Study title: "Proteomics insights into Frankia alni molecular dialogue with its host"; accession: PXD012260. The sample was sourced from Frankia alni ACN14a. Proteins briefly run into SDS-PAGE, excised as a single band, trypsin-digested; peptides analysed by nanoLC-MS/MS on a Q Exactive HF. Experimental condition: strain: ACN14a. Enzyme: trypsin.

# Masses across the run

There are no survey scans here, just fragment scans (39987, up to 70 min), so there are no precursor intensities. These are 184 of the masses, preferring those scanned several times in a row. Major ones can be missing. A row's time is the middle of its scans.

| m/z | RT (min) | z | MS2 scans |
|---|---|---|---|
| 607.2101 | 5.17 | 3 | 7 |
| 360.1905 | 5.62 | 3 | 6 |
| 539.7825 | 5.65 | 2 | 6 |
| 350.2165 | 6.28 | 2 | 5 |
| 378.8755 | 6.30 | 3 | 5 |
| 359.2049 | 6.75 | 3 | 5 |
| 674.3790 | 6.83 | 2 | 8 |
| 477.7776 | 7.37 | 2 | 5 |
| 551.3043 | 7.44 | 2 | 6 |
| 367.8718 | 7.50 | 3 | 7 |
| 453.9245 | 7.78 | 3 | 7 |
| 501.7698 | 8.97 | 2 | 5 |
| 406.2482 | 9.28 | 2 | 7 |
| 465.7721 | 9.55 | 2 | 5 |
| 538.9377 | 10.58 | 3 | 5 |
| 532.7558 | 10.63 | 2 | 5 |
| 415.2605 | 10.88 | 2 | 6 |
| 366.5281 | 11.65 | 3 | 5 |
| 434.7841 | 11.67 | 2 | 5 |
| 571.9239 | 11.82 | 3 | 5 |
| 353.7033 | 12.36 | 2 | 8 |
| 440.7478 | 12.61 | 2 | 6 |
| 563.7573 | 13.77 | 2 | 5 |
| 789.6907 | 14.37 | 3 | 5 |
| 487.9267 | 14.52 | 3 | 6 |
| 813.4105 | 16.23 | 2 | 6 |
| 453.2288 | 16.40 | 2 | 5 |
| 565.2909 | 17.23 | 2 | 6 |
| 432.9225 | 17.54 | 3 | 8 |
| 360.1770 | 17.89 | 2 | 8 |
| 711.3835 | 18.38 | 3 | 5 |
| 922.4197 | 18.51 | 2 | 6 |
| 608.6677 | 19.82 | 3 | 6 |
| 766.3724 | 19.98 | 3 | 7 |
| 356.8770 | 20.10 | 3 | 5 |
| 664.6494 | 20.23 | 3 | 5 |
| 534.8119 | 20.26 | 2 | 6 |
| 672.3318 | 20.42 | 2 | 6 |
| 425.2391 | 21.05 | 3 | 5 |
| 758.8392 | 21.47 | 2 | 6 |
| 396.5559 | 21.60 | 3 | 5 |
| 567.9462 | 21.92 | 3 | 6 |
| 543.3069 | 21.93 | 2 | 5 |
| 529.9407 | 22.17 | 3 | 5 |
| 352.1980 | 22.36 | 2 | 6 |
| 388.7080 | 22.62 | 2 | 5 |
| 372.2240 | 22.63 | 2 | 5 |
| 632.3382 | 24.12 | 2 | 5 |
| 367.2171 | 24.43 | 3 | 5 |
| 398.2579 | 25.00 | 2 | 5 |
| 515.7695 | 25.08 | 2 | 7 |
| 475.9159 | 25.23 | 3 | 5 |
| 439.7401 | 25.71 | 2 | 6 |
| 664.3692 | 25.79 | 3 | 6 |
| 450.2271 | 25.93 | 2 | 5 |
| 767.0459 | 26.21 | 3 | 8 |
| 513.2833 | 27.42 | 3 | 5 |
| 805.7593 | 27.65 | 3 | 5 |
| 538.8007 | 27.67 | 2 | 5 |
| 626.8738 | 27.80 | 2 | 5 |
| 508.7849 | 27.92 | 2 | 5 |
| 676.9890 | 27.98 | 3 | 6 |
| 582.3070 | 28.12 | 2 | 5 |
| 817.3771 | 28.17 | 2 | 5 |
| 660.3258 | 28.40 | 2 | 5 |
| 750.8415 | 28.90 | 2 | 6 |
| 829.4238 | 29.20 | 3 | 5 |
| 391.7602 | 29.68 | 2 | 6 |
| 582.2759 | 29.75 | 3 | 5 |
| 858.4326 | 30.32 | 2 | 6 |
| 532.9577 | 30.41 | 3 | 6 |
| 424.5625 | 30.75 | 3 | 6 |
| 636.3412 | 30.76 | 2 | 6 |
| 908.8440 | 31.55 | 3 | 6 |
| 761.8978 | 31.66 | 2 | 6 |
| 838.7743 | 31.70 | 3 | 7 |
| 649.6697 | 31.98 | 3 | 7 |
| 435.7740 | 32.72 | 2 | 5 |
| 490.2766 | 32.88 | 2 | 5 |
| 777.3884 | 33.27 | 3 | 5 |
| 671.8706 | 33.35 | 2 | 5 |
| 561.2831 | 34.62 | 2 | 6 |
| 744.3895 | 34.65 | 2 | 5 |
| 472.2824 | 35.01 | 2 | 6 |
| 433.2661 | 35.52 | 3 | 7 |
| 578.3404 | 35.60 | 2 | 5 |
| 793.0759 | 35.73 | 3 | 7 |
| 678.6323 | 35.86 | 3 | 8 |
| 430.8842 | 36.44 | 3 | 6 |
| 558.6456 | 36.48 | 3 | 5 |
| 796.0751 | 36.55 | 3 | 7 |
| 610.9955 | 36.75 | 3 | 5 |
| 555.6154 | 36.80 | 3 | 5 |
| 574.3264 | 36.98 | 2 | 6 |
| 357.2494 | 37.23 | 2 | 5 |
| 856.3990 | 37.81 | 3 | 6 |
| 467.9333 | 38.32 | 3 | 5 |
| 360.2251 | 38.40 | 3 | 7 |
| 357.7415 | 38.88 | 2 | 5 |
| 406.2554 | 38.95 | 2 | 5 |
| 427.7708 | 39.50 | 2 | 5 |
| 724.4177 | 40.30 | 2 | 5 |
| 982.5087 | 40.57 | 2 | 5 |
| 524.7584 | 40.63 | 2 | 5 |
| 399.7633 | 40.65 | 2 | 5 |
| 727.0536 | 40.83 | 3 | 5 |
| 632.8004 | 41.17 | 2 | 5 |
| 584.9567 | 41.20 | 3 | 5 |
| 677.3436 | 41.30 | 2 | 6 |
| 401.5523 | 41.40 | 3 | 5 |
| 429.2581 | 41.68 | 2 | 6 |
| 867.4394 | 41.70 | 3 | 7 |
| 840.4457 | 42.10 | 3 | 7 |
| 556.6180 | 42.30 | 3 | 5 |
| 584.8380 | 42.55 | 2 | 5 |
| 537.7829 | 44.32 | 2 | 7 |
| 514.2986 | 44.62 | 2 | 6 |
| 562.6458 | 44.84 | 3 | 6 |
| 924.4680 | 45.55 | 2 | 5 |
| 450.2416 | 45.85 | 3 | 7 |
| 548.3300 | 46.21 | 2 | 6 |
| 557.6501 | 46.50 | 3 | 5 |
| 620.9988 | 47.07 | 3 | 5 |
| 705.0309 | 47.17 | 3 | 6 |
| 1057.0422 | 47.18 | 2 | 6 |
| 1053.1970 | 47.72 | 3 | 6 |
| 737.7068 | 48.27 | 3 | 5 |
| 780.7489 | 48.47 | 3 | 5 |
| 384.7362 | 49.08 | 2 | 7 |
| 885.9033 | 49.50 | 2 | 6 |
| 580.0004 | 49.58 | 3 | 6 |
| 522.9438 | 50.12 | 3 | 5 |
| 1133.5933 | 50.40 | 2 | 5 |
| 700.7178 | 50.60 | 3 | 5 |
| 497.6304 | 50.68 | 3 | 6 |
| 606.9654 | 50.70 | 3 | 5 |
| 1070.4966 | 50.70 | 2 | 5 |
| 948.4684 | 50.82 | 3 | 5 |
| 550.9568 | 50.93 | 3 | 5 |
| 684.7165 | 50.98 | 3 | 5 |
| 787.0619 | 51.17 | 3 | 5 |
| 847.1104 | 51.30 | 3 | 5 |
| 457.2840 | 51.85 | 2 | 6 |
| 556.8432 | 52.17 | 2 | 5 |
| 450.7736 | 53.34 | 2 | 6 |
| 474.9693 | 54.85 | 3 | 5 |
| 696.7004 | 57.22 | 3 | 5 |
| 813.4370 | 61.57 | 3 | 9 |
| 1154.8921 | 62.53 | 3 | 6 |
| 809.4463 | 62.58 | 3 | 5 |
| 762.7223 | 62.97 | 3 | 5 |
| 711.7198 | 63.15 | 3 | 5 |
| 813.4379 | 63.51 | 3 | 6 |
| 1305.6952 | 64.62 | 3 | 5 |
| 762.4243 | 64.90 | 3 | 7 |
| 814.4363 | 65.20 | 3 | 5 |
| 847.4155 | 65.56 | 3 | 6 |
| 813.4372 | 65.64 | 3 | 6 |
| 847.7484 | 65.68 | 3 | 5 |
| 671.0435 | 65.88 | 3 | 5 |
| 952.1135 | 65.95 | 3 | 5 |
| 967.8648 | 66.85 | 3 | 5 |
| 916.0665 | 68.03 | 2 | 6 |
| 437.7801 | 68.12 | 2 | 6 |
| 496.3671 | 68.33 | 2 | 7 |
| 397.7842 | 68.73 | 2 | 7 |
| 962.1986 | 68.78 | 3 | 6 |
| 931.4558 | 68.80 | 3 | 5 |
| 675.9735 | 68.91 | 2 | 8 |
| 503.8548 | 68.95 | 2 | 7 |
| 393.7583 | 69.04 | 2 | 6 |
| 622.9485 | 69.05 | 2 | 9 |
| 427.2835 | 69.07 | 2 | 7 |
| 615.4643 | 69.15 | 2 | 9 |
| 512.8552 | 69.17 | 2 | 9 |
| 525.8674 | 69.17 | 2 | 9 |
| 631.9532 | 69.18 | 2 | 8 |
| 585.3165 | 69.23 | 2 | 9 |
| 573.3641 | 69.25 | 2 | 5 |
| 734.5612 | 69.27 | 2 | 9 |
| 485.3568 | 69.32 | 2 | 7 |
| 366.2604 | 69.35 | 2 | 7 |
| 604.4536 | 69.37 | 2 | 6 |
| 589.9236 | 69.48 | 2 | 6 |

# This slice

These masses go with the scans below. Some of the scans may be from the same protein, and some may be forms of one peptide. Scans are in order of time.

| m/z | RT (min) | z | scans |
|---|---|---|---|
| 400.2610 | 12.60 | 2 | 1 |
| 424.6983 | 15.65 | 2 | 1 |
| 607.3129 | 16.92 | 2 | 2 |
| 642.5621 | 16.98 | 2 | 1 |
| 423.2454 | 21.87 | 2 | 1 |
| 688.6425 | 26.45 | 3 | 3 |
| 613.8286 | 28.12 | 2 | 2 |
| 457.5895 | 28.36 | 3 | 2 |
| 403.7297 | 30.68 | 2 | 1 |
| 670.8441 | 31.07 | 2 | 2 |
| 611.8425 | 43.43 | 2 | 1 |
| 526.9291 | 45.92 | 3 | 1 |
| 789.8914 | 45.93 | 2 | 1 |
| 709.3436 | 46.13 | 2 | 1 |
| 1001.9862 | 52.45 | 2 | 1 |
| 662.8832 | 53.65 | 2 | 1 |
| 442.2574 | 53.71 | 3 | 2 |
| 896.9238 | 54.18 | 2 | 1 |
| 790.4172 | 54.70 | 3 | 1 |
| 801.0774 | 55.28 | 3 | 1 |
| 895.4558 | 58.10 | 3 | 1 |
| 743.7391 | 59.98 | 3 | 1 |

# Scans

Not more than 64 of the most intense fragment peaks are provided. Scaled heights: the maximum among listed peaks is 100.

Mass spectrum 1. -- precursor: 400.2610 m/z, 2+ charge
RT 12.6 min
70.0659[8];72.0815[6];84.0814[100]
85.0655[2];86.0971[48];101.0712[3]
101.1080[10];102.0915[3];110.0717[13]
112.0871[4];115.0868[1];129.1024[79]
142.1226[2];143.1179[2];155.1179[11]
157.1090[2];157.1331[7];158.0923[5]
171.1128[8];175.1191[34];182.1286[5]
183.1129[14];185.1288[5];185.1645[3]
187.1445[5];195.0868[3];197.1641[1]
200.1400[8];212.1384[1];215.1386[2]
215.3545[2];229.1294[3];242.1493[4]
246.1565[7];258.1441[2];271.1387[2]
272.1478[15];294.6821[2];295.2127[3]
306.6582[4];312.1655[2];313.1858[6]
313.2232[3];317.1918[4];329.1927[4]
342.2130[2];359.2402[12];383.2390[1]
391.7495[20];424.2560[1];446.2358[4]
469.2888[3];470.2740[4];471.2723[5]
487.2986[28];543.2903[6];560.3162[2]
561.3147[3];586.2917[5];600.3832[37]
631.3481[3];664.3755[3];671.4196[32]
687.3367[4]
Sequence: KAIQIAR
Probability: 0.99
Source protein: Acyl-ACP desaturase (FRAAL0670, Q0RSW0)
Marked peaks:
| m/z | ion |
|---|---|
| 84.0814 | imm(K-NH3) |
| 86.0971 | imm(L/I) |
| 101.0712 | imm(Q) |
| 101.1080 | a1 |
| 112.0871 | imm(R-NH3) |
| 157.1090 | y1-H2O |
| 157.1331 | internal-AI-CO |
| 158.0923 | y1-NH3 |
| 175.1191 | y1 |
| 182.1286 | b2-H2O |
| 183.1129 | b2-NH3 |
| 185.1288 | internal-AI |
| 200.1400 | b2 |
| 212.1384 | b4-H2O++ |
| 229.1294 | y2-NH3 |
| 242.1493 | internal-IQ |
| 246.1565 | y2 |
| 295.2127 | b3-H2O |
| 313.1858 | internal-AIQ |
| 313.2232 | b3 |
| 342.2130 | y3-NH3 |
| 359.2402 | y3 |
| 391.7495 | precursor-NH3++ |
| 424.2560 | b4-NH3 |
| 469.2888 | y4-H2O |
| 470.2740 | y4-NH3 |
| 487.2986 | y4 |
| 600.3832 | y5 |
| 671.4196 | y6 |

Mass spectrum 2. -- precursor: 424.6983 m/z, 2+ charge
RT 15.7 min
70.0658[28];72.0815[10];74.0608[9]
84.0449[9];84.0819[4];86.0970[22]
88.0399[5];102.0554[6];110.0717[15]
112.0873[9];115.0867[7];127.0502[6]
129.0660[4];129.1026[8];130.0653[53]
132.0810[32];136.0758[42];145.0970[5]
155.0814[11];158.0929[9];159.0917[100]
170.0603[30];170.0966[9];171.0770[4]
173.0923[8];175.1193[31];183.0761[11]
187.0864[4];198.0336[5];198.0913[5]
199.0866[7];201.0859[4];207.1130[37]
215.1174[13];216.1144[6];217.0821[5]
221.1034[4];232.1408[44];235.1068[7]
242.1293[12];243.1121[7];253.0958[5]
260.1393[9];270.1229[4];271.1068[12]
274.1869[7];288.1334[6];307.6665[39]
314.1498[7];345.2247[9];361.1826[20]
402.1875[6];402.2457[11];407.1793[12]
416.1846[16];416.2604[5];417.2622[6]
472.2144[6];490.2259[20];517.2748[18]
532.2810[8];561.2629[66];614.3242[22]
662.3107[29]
Sequence: WTAEEGR
Probability: 0.99
Source protein: Acyl-ACP desaturase (FRAAL0670, Q0RSW0)
Marked peaks:
| m/z | ion |
|---|---|
| 74.0608 | imm(T) |
| 84.0449 | imm(E-H2O) |
| 102.0554 | imm(E) |
| 112.0873 | imm(R-NH3) |
| 158.0929 | y1-NH3 |
| 159.0917 | imm(W) |
| 175.1193 | y1 |
| 232.1408 | y2 |
| 260.1393 | a2 |
| 270.1229 | b2-H2O |
| 288.1334 | b2 |
| 361.1826 | y3 |
| 416.1846 | precursor-NH3++ |
| 472.2144 | y4-H2O |
| 490.2259 | y4 |
| 561.2629 | y5 |
| 662.3107 | y6 |

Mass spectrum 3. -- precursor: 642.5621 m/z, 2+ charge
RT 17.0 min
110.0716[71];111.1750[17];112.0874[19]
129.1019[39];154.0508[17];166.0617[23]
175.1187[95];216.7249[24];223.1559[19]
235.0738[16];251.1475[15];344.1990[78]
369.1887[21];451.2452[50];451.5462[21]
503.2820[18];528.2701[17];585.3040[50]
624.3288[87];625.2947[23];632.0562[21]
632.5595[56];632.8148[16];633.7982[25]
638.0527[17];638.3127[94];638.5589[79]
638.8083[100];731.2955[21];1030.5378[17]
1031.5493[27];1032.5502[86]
Sequence: no reliable match

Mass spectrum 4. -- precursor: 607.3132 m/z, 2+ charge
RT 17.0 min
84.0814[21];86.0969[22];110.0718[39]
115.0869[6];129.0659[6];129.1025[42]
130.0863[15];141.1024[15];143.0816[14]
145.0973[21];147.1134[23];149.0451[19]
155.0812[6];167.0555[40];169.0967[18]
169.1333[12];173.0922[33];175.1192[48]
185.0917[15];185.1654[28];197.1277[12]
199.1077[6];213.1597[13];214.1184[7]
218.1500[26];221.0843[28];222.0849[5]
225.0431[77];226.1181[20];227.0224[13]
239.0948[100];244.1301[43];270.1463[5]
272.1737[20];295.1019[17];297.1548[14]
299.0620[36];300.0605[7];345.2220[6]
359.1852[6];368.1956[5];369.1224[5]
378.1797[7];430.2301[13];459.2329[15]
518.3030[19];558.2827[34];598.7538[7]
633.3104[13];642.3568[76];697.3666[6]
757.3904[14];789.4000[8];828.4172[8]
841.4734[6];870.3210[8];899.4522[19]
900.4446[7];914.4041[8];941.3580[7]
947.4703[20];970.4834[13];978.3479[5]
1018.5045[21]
Sequence: TAAAAADPTATPR
Probability: 0.99
Source protein: Uncharacterized protein (FRAAL0168, Q0RU96)
Marked peaks:
| m/z | ion |
|---|---|
| 145.0973 | a2 |
| 155.0812 | b2-H2O |
| 173.0922 | b2 |
| 175.1192 | y1 |
| 214.1184 | internal-AAA |
| 226.1181 | b3-H2O |
| 244.1301 | b3 |
| 270.1463 | internal-PTA |
| 272.1737 | y2 |
| 297.1548 | b4-H2O |
| 368.1956 | b5-H2O |
| 642.3568 | y6 |
| 757.3904 | y7 |
| 828.4172 | y8 |
| 899.4522 | y9 |
| 970.4834 | y10 |

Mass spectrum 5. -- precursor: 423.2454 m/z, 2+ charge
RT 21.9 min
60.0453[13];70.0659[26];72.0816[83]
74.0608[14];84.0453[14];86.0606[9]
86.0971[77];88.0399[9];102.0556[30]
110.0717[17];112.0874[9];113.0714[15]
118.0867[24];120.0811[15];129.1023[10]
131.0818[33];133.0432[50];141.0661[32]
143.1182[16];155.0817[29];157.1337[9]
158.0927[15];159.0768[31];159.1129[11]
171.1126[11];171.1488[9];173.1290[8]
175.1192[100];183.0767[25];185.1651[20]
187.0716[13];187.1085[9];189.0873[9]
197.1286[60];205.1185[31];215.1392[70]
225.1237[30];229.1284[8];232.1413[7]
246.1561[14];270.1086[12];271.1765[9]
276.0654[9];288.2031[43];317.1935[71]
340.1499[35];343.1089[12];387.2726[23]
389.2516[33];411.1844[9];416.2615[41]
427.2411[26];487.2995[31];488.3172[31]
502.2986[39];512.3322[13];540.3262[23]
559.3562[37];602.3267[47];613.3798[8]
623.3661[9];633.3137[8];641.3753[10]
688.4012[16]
Sequence: RAQALTSV
Probability: 0.98
Source protein: Acyl-ACP desaturase (FRAAL0670, Q0RSW0)
Marked peaks:
| m/z | ion |
|---|---|
| 60.0453 | imm(S) |
| 72.0816 | imm(V) |
| 74.0608 | imm(T) |
| 84.0453 | imm(Q-NH3) |
| 86.0971 | imm(L/I) |
| 112.0874 | imm(R-NH3) |
| 118.0867 | y1 |
| 187.1085 | y2-H2O |
| 205.1185 | y2 |
| 427.2411 | b4 |
| 512.3322 | a5 |
| 540.3262 | b5 |
| 613.3798 | a6 |
| 623.3661 | b6-H2O |
| 641.3753 | b6 |
Probable second peptide in the scan: GTEAVTLR/2 at m/z 423.74, with b2 159.0768, y1 175.1192, y2 288.2031, y3 389.2516, y4 488.3172, y5 559.3562, y6 688.4012

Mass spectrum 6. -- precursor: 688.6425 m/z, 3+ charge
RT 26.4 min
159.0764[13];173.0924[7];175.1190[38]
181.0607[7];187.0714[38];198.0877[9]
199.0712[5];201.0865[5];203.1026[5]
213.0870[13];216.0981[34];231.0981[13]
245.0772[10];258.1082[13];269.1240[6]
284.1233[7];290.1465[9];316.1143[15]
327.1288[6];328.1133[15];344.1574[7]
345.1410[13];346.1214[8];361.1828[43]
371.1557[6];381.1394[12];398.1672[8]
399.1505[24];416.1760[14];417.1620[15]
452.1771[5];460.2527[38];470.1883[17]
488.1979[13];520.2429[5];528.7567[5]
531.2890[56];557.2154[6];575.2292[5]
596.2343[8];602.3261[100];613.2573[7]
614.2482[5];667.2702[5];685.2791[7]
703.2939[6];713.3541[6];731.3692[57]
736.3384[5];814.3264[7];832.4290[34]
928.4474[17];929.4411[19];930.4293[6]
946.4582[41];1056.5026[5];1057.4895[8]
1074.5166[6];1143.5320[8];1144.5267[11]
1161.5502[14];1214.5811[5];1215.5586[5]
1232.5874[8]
Sequence: no reliable match

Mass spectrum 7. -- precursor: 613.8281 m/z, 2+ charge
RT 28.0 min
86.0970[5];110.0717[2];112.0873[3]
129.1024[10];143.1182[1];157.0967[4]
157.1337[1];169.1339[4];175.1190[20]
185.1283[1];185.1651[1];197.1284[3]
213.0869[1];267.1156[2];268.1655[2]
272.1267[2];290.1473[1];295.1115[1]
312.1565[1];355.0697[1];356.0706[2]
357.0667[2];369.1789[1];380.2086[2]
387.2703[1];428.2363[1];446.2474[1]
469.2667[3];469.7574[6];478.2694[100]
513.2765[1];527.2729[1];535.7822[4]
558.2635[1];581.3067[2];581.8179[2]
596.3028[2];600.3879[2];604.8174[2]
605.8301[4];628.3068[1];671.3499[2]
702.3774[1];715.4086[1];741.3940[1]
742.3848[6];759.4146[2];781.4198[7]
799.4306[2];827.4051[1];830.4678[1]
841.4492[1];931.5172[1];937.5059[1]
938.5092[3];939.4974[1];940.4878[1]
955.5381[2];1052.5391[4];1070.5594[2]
Sequence: GVDPVALERDR
Probability: 0.99
Source protein: Acyl-ACP desaturase (FRAAL0670, Q0RSW0)
Marked peaks:
| m/z | ion |
|---|---|
| 86.0970 | imm(L/I) |
| 112.0873 | imm(R-NH3) |
| 129.1024 | a2 |
| 157.0967 | b2 |
| 157.1337 | internal-AL-CO |
| 169.1339 | internal-PV-CO |
| 175.1190 | y1 |
| 185.1283 | internal-AL |
| 197.1284 | internal-PV |
| 213.0869 | internal-DP |
| 268.1655 | internal-PVA |
| 272.1267 | b3 |
| 290.1473 | y2 |
| 312.1565 | internal-VDP |
| 369.1789 | b4 |
| 380.2086 | y6++ |
| 428.2363 | y3-H2O |
| 446.2474 | y3 |
| 469.2667 | b9++ |
| 469.7574 | y8-NH3++ |
| 478.2694 | y8++ |
| 527.2729 | y9-NH3++ |
| 535.7822 | y9++ |
| 558.2635 | y4-NH3 |
| 604.8174 | precursor-H2O++ |
| 671.3499 | y5-NH3 |
| 741.3940 | y6-H2O |
| 742.3848 | y6-NH3 |
| 759.4146 | y6 |
| 781.4198 | b8 |
| 841.4492 | y7-NH3 |
| 937.5059 | b9 |
| 938.5092 | y8-NH3 |
| 955.5381 | y8 |
| 1052.5391 | b10 |
| 1070.5594 | y9 |
Probable second peptide in the scan: RLQDDAQLIR/2 at m/z 614.34, with b4 513.2765, y5 600.3879, b5 628.3068, y6 715.4086, b7 827.4051, b8 940.4878

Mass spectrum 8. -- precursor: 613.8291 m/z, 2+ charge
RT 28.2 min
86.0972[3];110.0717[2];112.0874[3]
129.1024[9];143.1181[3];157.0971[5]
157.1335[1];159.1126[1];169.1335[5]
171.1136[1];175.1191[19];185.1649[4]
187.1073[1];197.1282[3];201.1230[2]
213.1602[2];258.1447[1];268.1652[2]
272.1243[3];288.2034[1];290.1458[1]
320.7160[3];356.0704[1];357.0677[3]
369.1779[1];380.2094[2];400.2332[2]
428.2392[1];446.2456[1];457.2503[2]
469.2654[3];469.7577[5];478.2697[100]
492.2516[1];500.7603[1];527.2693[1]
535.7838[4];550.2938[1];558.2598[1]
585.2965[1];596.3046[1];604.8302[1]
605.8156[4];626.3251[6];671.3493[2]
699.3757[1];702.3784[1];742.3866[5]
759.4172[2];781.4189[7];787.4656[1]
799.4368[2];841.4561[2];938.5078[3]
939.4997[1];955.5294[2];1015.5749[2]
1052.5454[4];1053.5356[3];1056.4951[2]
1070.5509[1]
The same precursor as scan 7 and at about the same time. The peaks in common include that scan's y2, y3, y6, y6++, y8, y8++, y9 and y9++.
Sequence: GVDPVALERDR
Probability: 0.99
Source protein: Acyl-ACP desaturase (FRAAL0670, Q0RSW0)
Marked peaks:
| m/z | ion |
|---|---|
| 86.0972 | imm(L/I) |
| 112.0874 | imm(R-NH3) |
| 129.1024 | a2 |
| 143.1181 | internal-VA-CO |
| 157.0971 | b2 |
| 169.1335 | internal-PV-CO |
| 171.1136 | internal-VA |
| 175.1191 | y1 |
| 197.1282 | internal-PV |
| 268.1652 | internal-PVA |
| 272.1243 | b3 |
| 290.1458 | y2 |
| 369.1779 | b4 |
| 380.2094 | y6++ |
| 428.2392 | y3-H2O |
| 446.2456 | y3 |
| 469.2654 | b9++ |
| 469.7577 | y8-NH3++ |
| 478.2697 | y8++ |
| 527.2693 | y9-NH3++ |
| 535.7838 | y9++ |
| 558.2598 | y4-NH3 |
| 604.8302 | precursor-H2O++ |
| 671.3493 | y5-NH3 |
| 742.3866 | y6-NH3 |
| 759.4172 | y6 |
| 781.4189 | b8 |
| 841.4561 | y7-NH3 |
| 938.5078 | y8-NH3 |
| 955.5294 | y8 |
| 1052.5454 | b10 |
| 1053.5356 | y9-NH3 |
| 1070.5509 | y9 |

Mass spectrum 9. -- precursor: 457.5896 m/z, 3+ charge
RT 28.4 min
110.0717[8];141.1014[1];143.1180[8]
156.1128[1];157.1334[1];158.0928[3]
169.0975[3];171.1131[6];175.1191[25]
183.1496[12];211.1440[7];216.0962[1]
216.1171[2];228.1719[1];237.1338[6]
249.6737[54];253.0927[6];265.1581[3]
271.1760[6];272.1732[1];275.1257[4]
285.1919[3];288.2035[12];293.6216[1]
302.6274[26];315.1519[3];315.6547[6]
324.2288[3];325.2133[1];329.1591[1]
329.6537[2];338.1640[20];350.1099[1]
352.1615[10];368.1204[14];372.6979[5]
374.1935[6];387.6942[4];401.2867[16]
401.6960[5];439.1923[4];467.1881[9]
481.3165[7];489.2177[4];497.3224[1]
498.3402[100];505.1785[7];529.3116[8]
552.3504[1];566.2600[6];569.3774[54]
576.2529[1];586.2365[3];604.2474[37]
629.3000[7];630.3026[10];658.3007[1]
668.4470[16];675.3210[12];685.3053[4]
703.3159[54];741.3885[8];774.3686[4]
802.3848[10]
Sequence: VHHDDVVAPILR
Probability: 0.99
Source protein: Acyl-ACP desaturase (FRAAL0670, Q0RSW0)
Marked peaks:
| m/z | ion |
|---|---|
| 110.0717 | imm(H) |
| 141.1014 | internal-AP-CO |
| 143.1180 | internal-VA-CO |
| 158.0928 | y1-NH3 |
| 169.0975 | internal-AP |
| 171.1131 | internal-VA |
| 175.1191 | y1 |
| 183.1496 | internal-PI-CO |
| 211.1440 | internal-PI |
| 237.1338 | b2 |
| 249.6737 | y4++ |
| 253.0927 | internal-HD |
| 271.1760 | y2-NH3 |
| 275.1257 | internal-HH |
| 285.1919 | y5++ |
| 288.2035 | y2 |
| 293.6216 | b5-H2O++ |
| 302.6274 | b5++ |
| 324.2288 | internal-PIL |
| 352.1615 | b6++ |
| 368.1204 | internal-HDD |
| 374.1935 | b3 |
| 401.2867 | y3 |
| 401.6960 | b7++ |
| 467.1881 | internal-HDDV |
| 481.3165 | y4-NH3 |
| 489.2177 | b4 |
| 498.3402 | y4 |
| 505.1785 | internal-HHDD |
| 552.3504 | y5-NH3 |
| 569.3774 | y5 |
| 576.2529 | a5 |
| 586.2365 | b5-H2O |
| 604.2474 | b5 |
| 668.4470 | y6 |
| 675.3210 | a6 |
| 685.3053 | b6-H2O |
| 703.3159 | b6 |
| 802.3848 | b7 |

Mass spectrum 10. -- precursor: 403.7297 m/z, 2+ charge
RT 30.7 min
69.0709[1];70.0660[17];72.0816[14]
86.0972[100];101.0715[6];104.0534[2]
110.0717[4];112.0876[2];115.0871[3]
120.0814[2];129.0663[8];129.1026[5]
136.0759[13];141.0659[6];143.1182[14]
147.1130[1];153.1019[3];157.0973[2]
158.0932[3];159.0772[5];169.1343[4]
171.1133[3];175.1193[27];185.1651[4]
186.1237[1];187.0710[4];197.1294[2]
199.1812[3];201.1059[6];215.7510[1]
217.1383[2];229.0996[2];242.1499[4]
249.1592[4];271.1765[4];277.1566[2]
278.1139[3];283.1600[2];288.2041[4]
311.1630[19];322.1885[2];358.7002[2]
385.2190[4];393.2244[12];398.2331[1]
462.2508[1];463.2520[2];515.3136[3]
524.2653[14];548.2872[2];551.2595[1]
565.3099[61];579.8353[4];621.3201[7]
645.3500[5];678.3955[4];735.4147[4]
Sequence: AGIYNLR
Probability: 0.99
Source protein: Acyl-ACP desaturase (FRAAL0670, Q0RSW0)
Marked peaks:
| m/z | ion |
|---|---|
| 86.0972 | imm(L/I) |
| 101.0715 | a2 |
| 112.0876 | imm(R-NH3) |
| 129.0663 | b2 |
| 136.0759 | imm(Y) |
| 143.1182 | internal-GI-CO |
| 158.0932 | y1-NH3 |
| 171.1133 | internal-GI |
| 175.1193 | y1 |
| 242.1499 | b3 |
| 249.1592 | internal-IY-CO |
| 271.1765 | y2-NH3 |
| 277.1566 | internal-IY |
| 278.1139 | internal-YN |
| 283.1600 | y4++ |
| 288.2041 | y2 |
| 385.2190 | y3-NH3 |
| 548.2872 | y4-NH3 |
| 565.3099 | y4 |
| 678.3955 | y5 |
| 735.4147 | y6 |

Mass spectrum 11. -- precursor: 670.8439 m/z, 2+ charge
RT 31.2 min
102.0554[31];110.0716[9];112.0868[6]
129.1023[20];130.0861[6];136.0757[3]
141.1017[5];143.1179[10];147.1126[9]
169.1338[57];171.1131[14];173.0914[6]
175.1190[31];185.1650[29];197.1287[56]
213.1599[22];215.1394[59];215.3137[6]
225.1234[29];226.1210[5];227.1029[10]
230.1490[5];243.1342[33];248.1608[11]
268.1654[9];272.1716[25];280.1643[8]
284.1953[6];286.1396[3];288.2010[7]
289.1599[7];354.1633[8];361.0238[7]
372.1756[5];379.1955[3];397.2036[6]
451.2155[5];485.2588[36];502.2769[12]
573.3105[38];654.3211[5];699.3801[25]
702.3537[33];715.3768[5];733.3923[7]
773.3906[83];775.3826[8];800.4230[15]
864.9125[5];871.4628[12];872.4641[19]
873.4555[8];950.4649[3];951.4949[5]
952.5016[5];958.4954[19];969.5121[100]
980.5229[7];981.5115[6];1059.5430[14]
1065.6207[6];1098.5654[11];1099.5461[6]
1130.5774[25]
Sequence: ELEPVAEANVNR
Probability: 0.99
Source protein: Acyl-ACP desaturase (FRAAL0670, Q0RSW0)
Marked peaks:
| m/z | ion |
|---|---|
| 102.0554 | a1 |
| 112.0868 | imm(R-NH3) |
| 143.1179 | internal-VA-CO |
| 169.1338 | internal-PV-CO |
| 171.1131 | internal-VA |
| 175.1190 | y1 |
| 197.1287 | internal-PV |
| 215.1394 | a2 |
| 225.1234 | b2-H2O |
| 227.1029 | internal-EP |
| 243.1342 | b2 |
| 268.1654 | internal-PVA |
| 289.1599 | y2 |
| 354.1633 | b3-H2O |
| 372.1756 | b3 |
| 451.2155 | b4-H2O |
| 485.2588 | y9++ |
| 502.2769 | y4 |
| 573.3105 | y5 |
| 702.3537 | y6 |
| 773.3906 | y7 |
| 872.4641 | y8 |
| 951.4949 | y9-H2O |
| 952.5016 | y9-H2O isotope |
| 969.5121 | y9 |

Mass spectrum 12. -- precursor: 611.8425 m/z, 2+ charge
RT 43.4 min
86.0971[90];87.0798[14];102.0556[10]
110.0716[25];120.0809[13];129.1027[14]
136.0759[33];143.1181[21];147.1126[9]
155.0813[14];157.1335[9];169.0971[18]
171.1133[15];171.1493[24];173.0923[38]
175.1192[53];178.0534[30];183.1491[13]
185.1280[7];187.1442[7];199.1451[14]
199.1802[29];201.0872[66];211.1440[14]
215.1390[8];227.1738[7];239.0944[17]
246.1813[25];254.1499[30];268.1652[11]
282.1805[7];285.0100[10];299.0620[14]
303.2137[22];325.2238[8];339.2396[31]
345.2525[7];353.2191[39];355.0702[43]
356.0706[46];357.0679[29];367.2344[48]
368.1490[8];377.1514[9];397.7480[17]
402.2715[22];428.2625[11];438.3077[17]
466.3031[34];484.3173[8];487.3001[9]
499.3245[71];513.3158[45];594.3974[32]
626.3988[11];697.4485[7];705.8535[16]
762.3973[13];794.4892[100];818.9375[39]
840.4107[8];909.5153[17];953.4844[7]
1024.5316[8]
Sequence: AELDPALPAAVR
Probability: 0.99
Source protein: Methylthioribose recycling protein (FRAAL1968, Q0RPB5)
Marked peaks:
| m/z | ion |
|---|---|
| 86.0971 | imm(L/I) |
| 102.0556 | imm(E) |
| 173.0923 | a2 |
| 175.1192 | y1 |
| 201.0872 | b2 |
| 282.1805 | internal-PAL |
| 353.2191 | internal-ALPA |
| 397.7480 | y8++ |
| 513.3158 | y5 |
| 626.3988 | y6 |
| 794.4892 | y8 |
| 909.5153 | y9 |

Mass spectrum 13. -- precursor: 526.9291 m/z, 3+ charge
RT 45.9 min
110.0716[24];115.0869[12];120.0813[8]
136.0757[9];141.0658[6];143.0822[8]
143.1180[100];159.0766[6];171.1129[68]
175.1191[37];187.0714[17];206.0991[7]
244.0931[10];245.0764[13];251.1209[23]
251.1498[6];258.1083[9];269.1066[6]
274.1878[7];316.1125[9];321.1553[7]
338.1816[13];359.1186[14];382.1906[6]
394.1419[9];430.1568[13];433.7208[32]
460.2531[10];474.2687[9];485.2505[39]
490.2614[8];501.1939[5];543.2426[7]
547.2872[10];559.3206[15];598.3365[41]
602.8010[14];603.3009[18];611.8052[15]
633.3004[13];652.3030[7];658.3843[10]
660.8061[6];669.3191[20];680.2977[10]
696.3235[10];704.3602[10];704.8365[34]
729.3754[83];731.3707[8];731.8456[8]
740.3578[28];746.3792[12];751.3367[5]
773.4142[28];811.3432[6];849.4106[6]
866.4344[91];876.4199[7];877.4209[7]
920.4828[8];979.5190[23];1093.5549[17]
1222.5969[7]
Sequence: VAADENLHMIFYR
Probability: 0.99
Source protein: Acyl-ACP desaturase (FRAAL0670, Q0RSW0)
Marked peaks:
| m/z | ion |
|---|---|
| 110.0716 | imm(H) |
| 115.0869 | internal-AA-CO |
| 120.0813 | imm(F) |
| 136.0757 | imm(Y) |
| 143.0822 | internal-AA |
| 143.1180 | a2 |
| 159.0766 | internal-AD-CO |
| 171.1129 | b2 |
| 175.1191 | y1 |
| 187.0714 | internal-AD |
| 244.0931 | internal-EN |
| 245.0764 | internal-DE |
| 251.1498 | internal-LH |
| 258.1083 | internal-AAD |
| 269.1066 | internal-HM |
| 316.1125 | internal-ADE |
| 321.1553 | y2-NH3 |
| 338.1816 | y2 |
| 359.1186 | internal-DEN |
| 382.1906 | internal-LHM |
| 430.1568 | internal-ADEN |
| 433.7208 | y6++ |
| 485.2505 | y3 |
| 490.2614 | y7++ |
| 547.2872 | y8++ |
| 598.3365 | y4 |
| 602.8010 | y9-H2O++ |
| 603.3009 | y9-H2O++ isotope |
| 611.8052 | y9++ |
| 660.8061 | y10-NH3++ |
| 669.3191 | y10++ |
| 696.3235 | b7-NH3 |
| 704.8365 | y11++ |
| 729.3754 | y5 |
| 731.8456 | y12-NH3++ |
| 740.3578 | y12++ |
| 849.4106 | y6-NH3 |
| 866.4344 | y6 |
| 979.5190 | y7 |
| 1093.5549 | y8 |
| 1222.5969 | y9 |

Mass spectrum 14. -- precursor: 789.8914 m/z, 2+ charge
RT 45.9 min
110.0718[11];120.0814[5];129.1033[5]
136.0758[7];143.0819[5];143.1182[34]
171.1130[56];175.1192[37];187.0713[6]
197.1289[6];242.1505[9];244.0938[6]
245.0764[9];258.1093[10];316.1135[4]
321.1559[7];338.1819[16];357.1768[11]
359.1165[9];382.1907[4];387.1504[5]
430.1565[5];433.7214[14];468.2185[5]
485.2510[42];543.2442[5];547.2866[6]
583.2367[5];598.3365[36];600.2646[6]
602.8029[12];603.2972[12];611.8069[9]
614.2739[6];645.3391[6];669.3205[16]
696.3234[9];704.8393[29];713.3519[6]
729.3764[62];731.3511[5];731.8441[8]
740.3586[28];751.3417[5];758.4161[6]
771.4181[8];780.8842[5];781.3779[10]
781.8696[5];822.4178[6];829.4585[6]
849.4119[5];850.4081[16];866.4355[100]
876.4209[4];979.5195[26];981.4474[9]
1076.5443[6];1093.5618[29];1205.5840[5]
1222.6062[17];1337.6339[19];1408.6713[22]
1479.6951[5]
Same neutral mass as scan 13, in a different charge state and at about the same time. Recurring here: scan 13's y7, y8, y8++, y9, y9++, y10++, y11++ and y12++.
Sequence: VAADENLHMIFYR
Probability: 0.99
Source protein: Acyl-ACP desaturase (FRAAL0670, Q0RSW0)
Marked peaks:
| m/z | ion |
|---|---|
| 110.0718 | imm(H) |
| 120.0814 | imm(F) |
| 136.0758 | imm(Y) |
| 143.0819 | internal-AA |
| 143.1182 | a2 |
| 171.1130 | b2 |
| 175.1192 | y1 |
| 187.0713 | internal-AD |
| 242.1505 | b3 |
| 244.0938 | internal-EN |
| 245.0764 | internal-DE |
| 258.1093 | internal-AAD |
| 316.1135 | internal-ADE |
| 321.1559 | y2-NH3 |
| 338.1819 | y2 |
| 357.1768 | b4 |
| 382.1907 | internal-LHM |
| 387.1504 | internal-AADE |
| 430.1565 | internal-ADEN |
| 433.7214 | y6++ |
| 485.2510 | y3 |
| 547.2866 | y8++ |
| 583.2367 | b6-NH3 |
| 598.3365 | y4 |
| 600.2646 | b6 |
| 602.8029 | y9-H2O++ |
| 603.2972 | y9-NH3++ |
| 611.8069 | y9++ |
| 669.3205 | y10++ |
| 696.3234 | b7-NH3 |
| 704.8393 | y11++ |
| 713.3519 | b7 |
| 729.3764 | y5 |
| 731.3511 | y12-H2O++ |
| 731.8441 | y12-NH3++ |
| 740.3586 | y12++ |
| 780.8842 | precursor-H2O++ |
| 781.3779 | precursor-NH3++ |
| 822.4178 | a8 |
| 849.4119 | y6-NH3 |
| 850.4081 | b8 |
| 866.4355 | y6 |
| 979.5195 | y7 |
| 981.4474 | b9 |
| 1076.5443 | y8-NH3 |
| 1093.5618 | y8 |
| 1205.5840 | y9-NH3 |
| 1222.6062 | y9 |
| 1337.6339 | y10 |
| 1408.6713 | y11 |
| 1479.6951 | y12 |

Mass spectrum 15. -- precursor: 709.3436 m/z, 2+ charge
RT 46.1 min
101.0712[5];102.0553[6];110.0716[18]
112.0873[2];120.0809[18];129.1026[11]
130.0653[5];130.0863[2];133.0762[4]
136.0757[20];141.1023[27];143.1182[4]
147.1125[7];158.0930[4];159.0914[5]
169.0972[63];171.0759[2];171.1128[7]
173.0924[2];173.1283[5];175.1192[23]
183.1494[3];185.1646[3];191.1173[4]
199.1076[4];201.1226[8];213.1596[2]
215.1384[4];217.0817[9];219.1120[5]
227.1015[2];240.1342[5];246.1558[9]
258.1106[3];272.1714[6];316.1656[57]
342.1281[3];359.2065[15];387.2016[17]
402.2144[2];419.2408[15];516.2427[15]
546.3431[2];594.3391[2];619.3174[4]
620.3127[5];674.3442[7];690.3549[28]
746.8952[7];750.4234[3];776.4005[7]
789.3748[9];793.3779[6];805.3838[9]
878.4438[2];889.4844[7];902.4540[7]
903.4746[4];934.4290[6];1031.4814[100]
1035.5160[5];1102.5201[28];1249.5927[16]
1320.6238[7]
Sequence: TDVAELDAELDAR
Probability: 0.99
Source protein: Urease accessory protein UreF (ureF, Q0RQS3)
Marked peaks:
| m/z | ion |
|---|---|
| 102.0553 | imm(E) |
| 112.0873 | imm(R-NH3) |
| 158.0930 | y1-NH3 |
| 175.1192 | y1 |
| 217.0817 | b2 |
| 246.1558 | y2 |
| 674.3442 | y6 |
| 789.3748 | y7 |
| 902.4540 | y8 |
| 1031.4814 | y9 |
| 1102.5201 | y10 |

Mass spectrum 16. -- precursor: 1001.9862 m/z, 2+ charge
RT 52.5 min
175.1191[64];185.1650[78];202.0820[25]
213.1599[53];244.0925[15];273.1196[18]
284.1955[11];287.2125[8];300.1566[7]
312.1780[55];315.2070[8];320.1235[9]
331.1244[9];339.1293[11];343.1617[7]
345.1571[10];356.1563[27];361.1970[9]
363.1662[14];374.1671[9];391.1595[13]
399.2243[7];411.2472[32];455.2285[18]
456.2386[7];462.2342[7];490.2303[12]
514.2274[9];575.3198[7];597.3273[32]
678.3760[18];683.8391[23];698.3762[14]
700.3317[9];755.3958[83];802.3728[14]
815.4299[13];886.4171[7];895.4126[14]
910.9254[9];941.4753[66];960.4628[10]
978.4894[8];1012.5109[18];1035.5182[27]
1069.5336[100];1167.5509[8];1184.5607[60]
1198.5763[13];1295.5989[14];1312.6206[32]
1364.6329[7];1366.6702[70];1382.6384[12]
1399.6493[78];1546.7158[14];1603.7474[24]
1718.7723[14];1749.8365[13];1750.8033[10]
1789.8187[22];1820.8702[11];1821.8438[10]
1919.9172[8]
Sequence: VIADGFSQDGAWGTWVHR selected as M+1
Probability: 0.99
Source protein: Acyl-ACP desaturase (FRAAL0670, Q0RSW0)
Marked peaks:
| m/z | ion |
|---|---|
| 175.1191 | y1 |
| 185.1650 | a2 |
| 213.1599 | b2 |
| 244.0925 | internal-QD |
| 284.1955 | b3 |
| 300.1566 | internal-IAD |
| 312.1780 | y2 |
| 320.1235 | internal-DGF |
| 331.1244 | internal-SQD |
| 345.1571 | internal-WGT |
| 363.1662 | internal-FSQ |
| 391.1595 | internal-ADGF |
| 399.2243 | b4 |
| 411.2472 | y3 |
| 597.3273 | y4 |
| 698.3762 | y5 |
| 700.3317 | y12++ |
| 755.3958 | y6 |
| 802.3728 | y14++ |
| 895.4126 | y16++ |
| 941.4753 | y7 |
| 1012.5109 | y8 |
| 1069.5336 | y9 |
| 1184.5607 | y10 |
| 1295.5989 | y11-NH3 |
| 1312.6206 | y11 |
| 1382.6384 | y12-NH3 |
| 1399.6493 | y12 |
| 1546.7158 | y13 |
| 1603.7474 | y14 |
| 1718.7723 | y15 |
| 1789.8187 | y16 |

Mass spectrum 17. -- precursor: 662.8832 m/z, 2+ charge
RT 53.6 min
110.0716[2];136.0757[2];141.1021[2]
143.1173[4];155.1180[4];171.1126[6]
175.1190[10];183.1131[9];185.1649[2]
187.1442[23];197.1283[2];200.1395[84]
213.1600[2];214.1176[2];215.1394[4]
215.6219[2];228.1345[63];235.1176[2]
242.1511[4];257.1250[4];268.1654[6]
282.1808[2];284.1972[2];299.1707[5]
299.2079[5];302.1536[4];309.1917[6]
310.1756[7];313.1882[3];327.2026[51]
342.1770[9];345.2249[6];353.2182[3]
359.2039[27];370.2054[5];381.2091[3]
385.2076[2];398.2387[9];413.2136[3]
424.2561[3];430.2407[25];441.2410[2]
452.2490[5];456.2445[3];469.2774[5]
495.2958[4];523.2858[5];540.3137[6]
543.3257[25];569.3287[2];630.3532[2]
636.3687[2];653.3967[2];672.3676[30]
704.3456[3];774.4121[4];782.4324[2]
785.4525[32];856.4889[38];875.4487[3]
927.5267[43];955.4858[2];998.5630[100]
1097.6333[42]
Sequence: NLVAAALEIAPSR
Probability: 0.99
Source protein: Acyl-ACP desaturase (FRAAL0670, Q0RSW0)
Marked peaks:
| m/z | ion |
|---|---|
| 143.1173 | internal-VA-CO |
| 171.1126 | internal-VA |
| 175.1190 | y1 |
| 185.1649 | internal-LV-CO |
| 200.1395 | a2 |
| 213.1600 | internal-LV |
| 214.1176 | internal-AAA |
| 228.1345 | b2 |
| 242.1511 | internal-VAA |
| 282.1808 | internal-IAP |
| 284.1972 | internal-LVA |
| 299.2079 | a3 |
| 309.1917 | b3-H2O |
| 310.1756 | b3-NH3 |
| 313.1882 | internal-VAAA |
| 327.2026 | b3 |
| 342.1770 | y3-NH3 |
| 359.2039 | y3 |
| 381.2091 | b4-NH3 |
| 385.2076 | internal-AALE |
| 398.2387 | b4 |
| 413.2136 | y4-NH3 |
| 430.2407 | y4 |
| 452.2490 | b5-NH3 |
| 469.2774 | b5 |
| 523.2858 | b6-NH3 |
| 540.3137 | b6 |
| 543.3257 | y5 |
| 636.3687 | b7-NH3 |
| 653.3967 | b7 |
| 672.3676 | y6 |
| 785.4525 | y7 |
| 856.4889 | y8 |
| 927.5267 | y9 |
| 998.5630 | y10 |
| 1097.6333 | y11 |

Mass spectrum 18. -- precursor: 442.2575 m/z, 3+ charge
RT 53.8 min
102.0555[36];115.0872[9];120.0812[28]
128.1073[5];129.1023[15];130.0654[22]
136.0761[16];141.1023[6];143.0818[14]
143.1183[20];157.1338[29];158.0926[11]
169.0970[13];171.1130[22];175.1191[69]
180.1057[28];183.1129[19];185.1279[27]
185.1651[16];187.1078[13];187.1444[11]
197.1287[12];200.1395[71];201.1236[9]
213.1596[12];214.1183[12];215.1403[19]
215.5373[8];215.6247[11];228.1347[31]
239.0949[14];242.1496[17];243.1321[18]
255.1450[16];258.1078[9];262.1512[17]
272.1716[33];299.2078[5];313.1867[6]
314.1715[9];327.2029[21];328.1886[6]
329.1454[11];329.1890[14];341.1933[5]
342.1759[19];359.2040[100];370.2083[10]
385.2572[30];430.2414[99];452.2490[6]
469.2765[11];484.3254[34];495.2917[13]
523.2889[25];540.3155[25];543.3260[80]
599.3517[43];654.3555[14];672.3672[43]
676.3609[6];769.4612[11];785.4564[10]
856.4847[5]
Same neutral mass as scan 17, at another charge and at about the same time. Recurring here: scan 17's b6, y1, y3, y4, y5, y6, y7 and y8.
Sequence: NLVAAALEIAPSR
Probability: 0.99
Source protein: Acyl-ACP desaturase (FRAAL0670, Q0RSW0)
Marked peaks:
| m/z | ion |
|---|---|
| 102.0555 | imm(E) |
| 115.0872 | internal-AA-CO |
| 141.1023 | internal-AP-CO |
| 143.0818 | internal-AA |
| 143.1183 | internal-VA-CO |
| 158.0926 | y1-NH3 |
| 169.0970 | internal-AP |
| 171.1130 | internal-VA |
| 175.1191 | y1 |
| 180.1057 | y3++ |
| 185.1651 | internal-LV-CO |
| 200.1395 | a2 |
| 213.1596 | internal-LV |
| 214.1183 | internal-AAA |
| 215.1403 | internal-LE-CO |
| 215.6247 | y4++ |
| 228.1347 | b2 |
| 242.1496 | internal-VAA |
| 243.1321 | internal-LE |
| 262.1512 | y2 |
| 299.2078 | a3 |
| 313.1867 | internal-VAAA |
| 327.2029 | b3 |
| 341.1933 | y3-H2O |
| 342.1759 | y3-NH3 |
| 359.2040 | y3 |
| 430.2414 | y4 |
| 452.2490 | b5-NH3 |
| 469.2765 | b5 |
| 523.2889 | b6-NH3 |
| 540.3155 | b6 |
| 543.3260 | y5 |
| 654.3555 | y6-H2O |
| 672.3672 | y6 |
| 785.4564 | y7 |
| 856.4847 | y8 |
Probable second peptide in the scan: LAEQLGLDVLPR/3 at m/z 441.93, with b2 185.1279, y2 272.1716, b3 314.1715, y3 385.2572, y4 484.3254, y5 599.3517, y7 769.4612

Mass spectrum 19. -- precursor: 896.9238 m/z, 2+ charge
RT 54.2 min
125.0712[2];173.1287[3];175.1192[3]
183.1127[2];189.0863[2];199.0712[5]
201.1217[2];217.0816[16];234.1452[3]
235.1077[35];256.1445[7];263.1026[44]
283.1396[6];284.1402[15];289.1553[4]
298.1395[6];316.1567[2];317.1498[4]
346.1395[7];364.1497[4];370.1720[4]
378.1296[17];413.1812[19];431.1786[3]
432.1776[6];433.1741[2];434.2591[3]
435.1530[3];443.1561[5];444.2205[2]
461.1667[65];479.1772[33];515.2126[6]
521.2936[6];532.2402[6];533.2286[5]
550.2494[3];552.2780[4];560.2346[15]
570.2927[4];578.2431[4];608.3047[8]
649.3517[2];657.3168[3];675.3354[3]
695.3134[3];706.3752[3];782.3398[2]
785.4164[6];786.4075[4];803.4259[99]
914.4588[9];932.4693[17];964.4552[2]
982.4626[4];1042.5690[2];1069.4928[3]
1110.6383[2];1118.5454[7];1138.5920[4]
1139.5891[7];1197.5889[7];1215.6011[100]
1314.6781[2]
Sequence: DFDTVPWEPGQSSLSK
Probability: 0.99
Source protein: Acyl-ACP desaturase (FRAAL0670, Q0RSW0)
Marked peaks:
| m/z | ion |
|---|---|
| 173.1287 | internal-TV-CO |
| 183.1127 | internal-TV-H2O |
| 189.0863 | internal-DT-CO |
| 199.0712 | internal-DT-H2O |
| 201.1217 | internal-TV |
| 217.0816 | internal-DT |
| 234.1452 | y2 |
| 235.1077 | a2 |
| 256.1445 | internal-PW-CO |
| 263.1026 | b2 |
| 283.1396 | internal-PGQ |
| 284.1402 | internal-PW |
| 346.1395 | internal-FDT-H2O |
| 364.1497 | internal-FDT |
| 370.1720 | internal-PGQS |
| 378.1296 | b3 |
| 413.1812 | internal-PWE |
| 434.2591 | y4 |
| 461.1667 | b4-H2O |
| 479.1772 | b4 |
| 521.2936 | y5 |
| 550.2494 | a5 |
| 560.2346 | b5-H2O |
| 570.2927 | internal-PGQSSL |
| 578.2431 | b5 |
| 608.3047 | y11++ |
| 649.3517 | y6 |
| 695.3134 | internal-PWEPGQ |
| 706.3752 | y7 |
| 785.4164 | y8-H2O |
| 803.4259 | y8 |
| 914.4588 | y9-H2O |
| 932.4693 | y9 |
| 1118.5454 | y10 |
| 1197.5889 | y11-H2O |
| 1215.6011 | y11 |
| 1314.6781 | y12 |

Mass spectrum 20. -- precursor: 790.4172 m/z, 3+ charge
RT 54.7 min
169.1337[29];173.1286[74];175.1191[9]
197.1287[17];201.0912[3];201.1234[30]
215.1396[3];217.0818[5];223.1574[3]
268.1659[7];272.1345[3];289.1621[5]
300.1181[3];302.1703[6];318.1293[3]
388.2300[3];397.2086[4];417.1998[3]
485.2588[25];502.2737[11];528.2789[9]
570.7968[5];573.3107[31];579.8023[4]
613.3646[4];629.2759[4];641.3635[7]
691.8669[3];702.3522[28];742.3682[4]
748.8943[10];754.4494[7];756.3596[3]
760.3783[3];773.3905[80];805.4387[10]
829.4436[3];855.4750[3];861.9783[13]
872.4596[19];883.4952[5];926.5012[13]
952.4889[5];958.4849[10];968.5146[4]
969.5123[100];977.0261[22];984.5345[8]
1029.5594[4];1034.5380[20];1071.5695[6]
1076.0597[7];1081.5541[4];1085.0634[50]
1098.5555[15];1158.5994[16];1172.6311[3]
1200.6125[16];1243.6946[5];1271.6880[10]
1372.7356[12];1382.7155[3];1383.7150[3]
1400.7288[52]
Compared with scan 11, the neutral mass is about 1028.56 Da heavier. Recurring here: scan 11's y2, y4, y5, y6, y7, y8, y9 and y9++. Shifted by that mass: that scan's b2 to 1271.6880 (b11 here), b3 to 1400.7288 (b12 here).
Sequence: SLTDTELIRELEPVAEANVNR
Probability: 0.99
Source protein: Acyl-ACP desaturase (FRAAL0670, Q0RSW0)
Marked peaks:
| m/z | ion |
|---|---|
| 169.1337 | internal-PV-CO |
| 173.1286 | a2 |
| 175.1191 | y1 |
| 197.1287 | internal-PV |
| 201.1234 | b2 |
| 215.1396 | internal-LT |
| 217.0818 | internal-TD |
| 268.1659 | internal-PVA |
| 272.1345 | y2-NH3 |
| 289.1621 | y2 |
| 300.1181 | internal-TDT-H2O |
| 302.1703 | b3 |
| 318.1293 | internal-TDT |
| 388.2300 | y3 |
| 397.2086 | internal-EPVA |
| 417.1998 | b4 |
| 485.2588 | y9++ |
| 502.2737 | y4 |
| 528.2789 | internal-RELE |
| 570.7968 | b10-H2O++ |
| 573.3107 | y5 |
| 579.8023 | b10++ |
| 629.2759 | b6-H2O |
| 691.8669 | b12-H2O++ |
| 702.3522 | y6 |
| 742.3682 | b7-H2O |
| 748.8943 | y13++ |
| 756.3596 | y7-NH3 |
| 760.3783 | b7 |
| 773.3905 | y7 |
| 805.4387 | y14++ |
| 861.9783 | y15++ |
| 872.4596 | y8 |
| 926.5012 | y16++ |
| 952.4889 | y9-NH3 |
| 968.5146 | y17-NH3++ |
| 969.5123 | y9 |
| 977.0261 | y17++ |
| 1029.5594 | b9 |
| 1034.5380 | y18++ |
| 1076.0597 | y19-H2O++ |
| 1085.0634 | y19++ |
| 1098.5555 | y10 |
| 1158.5994 | b10 |
| 1243.6946 | a11 |
| 1271.6880 | b11 |
| 1372.7356 | a12 |
| 1382.7155 | b12-H2O |
| 1383.7150 | b12-H2O isotope |
| 1400.7288 | b12 |

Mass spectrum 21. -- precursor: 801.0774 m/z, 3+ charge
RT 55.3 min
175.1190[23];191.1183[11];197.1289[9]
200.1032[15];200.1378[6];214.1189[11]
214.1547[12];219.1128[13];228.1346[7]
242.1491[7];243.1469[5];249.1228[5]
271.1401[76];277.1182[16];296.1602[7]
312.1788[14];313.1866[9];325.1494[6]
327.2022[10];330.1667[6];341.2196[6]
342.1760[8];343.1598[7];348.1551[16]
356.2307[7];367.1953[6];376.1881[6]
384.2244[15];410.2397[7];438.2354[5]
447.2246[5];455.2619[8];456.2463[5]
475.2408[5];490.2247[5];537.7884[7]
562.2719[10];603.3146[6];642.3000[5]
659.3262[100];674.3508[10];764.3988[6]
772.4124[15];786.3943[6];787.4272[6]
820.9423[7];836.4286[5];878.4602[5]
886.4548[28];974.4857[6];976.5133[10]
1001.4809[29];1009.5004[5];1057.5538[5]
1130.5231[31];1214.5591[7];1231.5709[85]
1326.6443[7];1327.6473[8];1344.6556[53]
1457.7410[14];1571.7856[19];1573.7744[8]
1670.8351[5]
Sequence: AAQIAFEVNLLTEDNLPSYHR
Probability: 0.99
Source protein: Acyl-ACP desaturase (FRAAL0670, Q0RSW0)
Marked peaks:
| m/z | ion |
|---|---|
| 175.1190 | y1 |
| 191.1183 | internal-AF-CO |
| 200.1032 | internal-AQ |
| 200.1378 | internal-NL-CO |
| 214.1189 | internal-VN |
| 214.1547 | internal-QI-CO |
| 219.1128 | internal-AF |
| 228.1346 | internal-NL |
| 242.1491 | internal-QI |
| 243.1469 | a3 |
| 249.1228 | internal-FE-CO |
| 271.1401 | b3 |
| 277.1182 | internal-FE |
| 312.1788 | y2 |
| 313.1866 | internal-AQI |
| 325.1494 | internal-EVN-H2O |
| 327.2022 | internal-VNL |
| 330.1667 | y5++ |
| 341.2196 | internal-NLL |
| 343.1598 | internal-EVN |
| 348.1551 | internal-AFE |
| 356.2307 | a4 |
| 367.1953 | b4-NH3 |
| 376.1881 | internal-FEV |
| 384.2244 | b4 |
| 438.2354 | b5-NH3 |
| 447.2246 | internal-AFEV |
| 455.2619 | b5 |
| 456.2463 | internal-EVNL |
| 475.2408 | y3 |
| 562.2719 | y4 |
| 642.3000 | y5-NH3 |
| 659.3262 | y5 |
| 772.4124 | y6 |
| 786.3943 | y13++ |
| 886.4548 | y7 |
| 1001.4809 | y8 |
| 1009.5004 | y17++ |
| 1130.5231 | y9 |
| 1231.5709 | y10 |
| 1326.6443 | y11-H2O |
| 1327.6473 | y11-H2O isotope |
| 1344.6556 | y11 |
| 1457.7410 | y12 |
| 1571.7856 | y13 |

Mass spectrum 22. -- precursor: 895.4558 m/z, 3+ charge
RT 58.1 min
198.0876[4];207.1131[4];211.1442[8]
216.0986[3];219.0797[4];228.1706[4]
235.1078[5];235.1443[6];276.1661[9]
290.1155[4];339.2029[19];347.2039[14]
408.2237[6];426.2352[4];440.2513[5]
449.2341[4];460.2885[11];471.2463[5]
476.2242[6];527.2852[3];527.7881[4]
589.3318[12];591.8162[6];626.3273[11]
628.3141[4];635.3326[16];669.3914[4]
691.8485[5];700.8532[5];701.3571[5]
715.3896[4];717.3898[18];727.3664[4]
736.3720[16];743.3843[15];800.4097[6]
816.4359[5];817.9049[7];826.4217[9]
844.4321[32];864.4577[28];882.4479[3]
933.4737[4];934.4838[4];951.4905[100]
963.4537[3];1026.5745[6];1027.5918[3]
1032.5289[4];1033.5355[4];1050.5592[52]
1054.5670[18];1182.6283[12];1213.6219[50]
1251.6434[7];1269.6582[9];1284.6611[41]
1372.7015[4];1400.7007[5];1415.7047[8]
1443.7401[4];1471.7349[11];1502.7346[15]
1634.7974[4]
Sequence: GFDRPGITPLQSMAYVSFQELATR
Probability: 0.99
Source protein: Acyl-ACP desaturase (FRAAL0670, Q0RSW0)
Marked peaks:
| m/z | ion |
|---|---|
| 198.0876 | internal-QS-H2O |
| 207.1131 | internal-AY-CO |
| 211.1442 | internal-PL |
| 216.0986 | internal-QS |
| 219.0797 | internal-SM |
| 235.1078 | internal-AY |
| 276.1661 | y2 |
| 290.1155 | internal-SMA |
| 339.2029 | internal-PLQ |
| 347.2039 | y3 |
| 426.2352 | internal-PLQS |
| 440.2513 | internal-TPLQ |
| 460.2885 | y4 |
| 471.2463 | b9++ |
| 476.2242 | b4 |
| 527.7881 | b10++ |
| 589.3318 | y5 |
| 591.8162 | b11++ |
| 626.3273 | b12-H2O++ |
| 628.3141 | internal-PLQSMA |
| 635.3326 | b12++ |
| 691.8485 | b13-H2O++ |
| 700.8532 | b13++ |
| 701.3571 | b13++ isotope |
| 715.3896 | a7 |
| 717.3898 | y6 |
| 727.3664 | b14-H2O++ |
| 736.3720 | b14++ |
| 743.3843 | b7 |
| 816.4359 | a8 |
| 817.9049 | b15++ |
| 826.4217 | b8-H2O |
| 844.4321 | b8 |
| 864.4577 | y7 |
| 933.4737 | y8-H2O |
| 934.4838 | y8-H2O isotope |
| 951.4905 | y8 |
| 1026.5745 | a10 |
| 1033.5355 | y9-NH3 |
| 1050.5592 | y9 |
| 1054.5670 | b10 |
| 1182.6283 | b11 |
| 1213.6219 | y10 |
| 1251.6434 | b12-H2O |
| 1269.6582 | b12 |
| 1284.6611 | y11 |
| 1372.7015 | a13 |
| 1400.7007 | b13 |
| 1415.7047 | y12 |
| 1443.7401 | a14 |
| 1471.7349 | b14 |
| 1502.7346 | y13 |
| 1634.7974 | b15 |

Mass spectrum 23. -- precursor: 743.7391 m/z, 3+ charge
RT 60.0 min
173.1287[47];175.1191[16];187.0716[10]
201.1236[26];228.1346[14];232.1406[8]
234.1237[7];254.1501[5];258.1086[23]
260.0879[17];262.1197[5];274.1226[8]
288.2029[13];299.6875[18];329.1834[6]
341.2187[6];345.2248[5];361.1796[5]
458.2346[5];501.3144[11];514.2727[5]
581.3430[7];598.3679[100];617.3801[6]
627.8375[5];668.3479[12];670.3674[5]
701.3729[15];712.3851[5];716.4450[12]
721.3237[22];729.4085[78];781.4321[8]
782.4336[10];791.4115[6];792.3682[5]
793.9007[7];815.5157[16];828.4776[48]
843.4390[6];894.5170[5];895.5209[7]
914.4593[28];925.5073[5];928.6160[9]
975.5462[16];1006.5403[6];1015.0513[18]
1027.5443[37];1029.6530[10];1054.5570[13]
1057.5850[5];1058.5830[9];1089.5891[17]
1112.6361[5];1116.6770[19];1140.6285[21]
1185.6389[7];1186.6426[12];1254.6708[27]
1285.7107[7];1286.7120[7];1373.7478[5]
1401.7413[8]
Sequence: TVEAIRDEILNFVMPGVGIR
Probability: 0.99
Source protein: Acyl-ACP desaturase (FRAAL0670, Q0RSW0)
Marked peaks:
| m/z | ion |
|---|---|
| 173.1287 | a2 |
| 175.1191 | y1 |
| 201.1236 | b2 |
| 228.1346 | internal-LN |
| 234.1237 | internal-NF-CO |
| 254.1501 | internal-PGV |
| 262.1197 | internal-NF |
| 288.2029 | y2 |
| 299.6875 | y6++ |
| 341.2187 | internal-ILN |
| 345.2248 | y3 |
| 501.3144 | y5 |
| 514.2727 | b9++ |
| 581.3430 | y6-NH3 |
| 598.3679 | y6 |
| 627.8375 | b11++ |
| 701.3729 | b12++ |
| 712.3851 | y7-NH3 |
| 729.4085 | y7 |
| 828.4776 | y8 |
| 914.4593 | b8 |
| 975.5462 | y9 |
| 1006.5403 | y18-NH3++ |
| 1015.0513 | y18++ |
| 1027.5443 | b9 |
| 1089.5891 | y10 |
| 1112.6361 | a10 |
| 1140.6285 | b10 |
| 1185.6389 | y11-NH3 |
| 1254.6708 | b11 |
| 1373.7478 | a12 |
| 1401.7413 | b12 |

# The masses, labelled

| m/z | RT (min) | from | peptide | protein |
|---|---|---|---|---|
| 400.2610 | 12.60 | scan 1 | KAIQIAR | Acyl-ACP desaturase (Q0RSW0) |
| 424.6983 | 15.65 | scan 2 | WTAEEGR | Acyl-ACP desaturase (Q0RSW0) |
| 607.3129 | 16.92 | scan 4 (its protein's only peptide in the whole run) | TAAAAADPTATPR | Uncharacterized protein (Q0RU96) (rests on one peptide) |
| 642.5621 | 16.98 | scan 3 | not assigned | - |
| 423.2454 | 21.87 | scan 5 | RAQALTSV | Acyl-ACP desaturase (Q0RSW0) |
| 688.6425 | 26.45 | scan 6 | not assigned | - |
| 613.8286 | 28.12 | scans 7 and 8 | GVDPVALERDR | Acyl-ACP desaturase (Q0RSW0) |
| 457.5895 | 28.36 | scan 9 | VHHDDVVAPILR | Acyl-ACP desaturase (Q0RSW0) |
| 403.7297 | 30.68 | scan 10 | AGIYNLR | Acyl-ACP desaturase (Q0RSW0) |
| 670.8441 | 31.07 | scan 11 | ELEPVAEANVNR | Acyl-ACP desaturase (Q0RSW0) |
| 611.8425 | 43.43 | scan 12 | AELDPALPAAVR | Methylthioribose recycling protein (Q0RPB5) |
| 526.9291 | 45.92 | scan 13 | VAADENLHMIFYR | Acyl-ACP desaturase (Q0RSW0) |
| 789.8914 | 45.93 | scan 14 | VAADENLHMIFYR | Acyl-ACP desaturase (Q0RSW0) |
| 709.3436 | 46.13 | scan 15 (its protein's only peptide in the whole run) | TDVAELDAELDAR | ureF (rests on one peptide) |
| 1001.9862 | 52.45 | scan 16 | VIADGFSQDGAWGTWVHR selected as M+1 | Acyl-ACP desaturase (Q0RSW0) |
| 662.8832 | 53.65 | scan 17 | NLVAAALEIAPSR | Acyl-ACP desaturase (Q0RSW0) |
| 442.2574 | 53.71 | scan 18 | NLVAAALEIAPSR | Acyl-ACP desaturase (Q0RSW0) |
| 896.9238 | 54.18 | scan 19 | DFDTVPWEPGQSSLSK | Acyl-ACP desaturase (Q0RSW0) |
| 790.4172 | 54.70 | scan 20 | SLTDTELIRELEPVAEANVNR | Acyl-ACP desaturase (Q0RSW0) |
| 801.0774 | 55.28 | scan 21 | AAQIAFEVNLLTEDNLPSYHR | Acyl-ACP desaturase (Q0RSW0) |
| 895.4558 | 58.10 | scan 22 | GFDRPGITPLQSMAYVSFQELATR | Acyl-ACP desaturase (Q0RSW0) |
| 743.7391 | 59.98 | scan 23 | TVEAIRDEILNFVMPGVGIR | Acyl-ACP desaturase (Q0RSW0) |

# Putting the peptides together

- Scans 1, 2, 5, 7, 8, 9, 10, 11, 13, 14, 16, 17, 18, 19, 20, 21, 22 and 23: 15 peptides of Acyl-ACP desaturase (FRAAL0670, Q0RSW0). These scans cover residues 3-23, 44-105, 119-129, 136-159, 181-226, 231-256 and 305-312 of its 312 residues.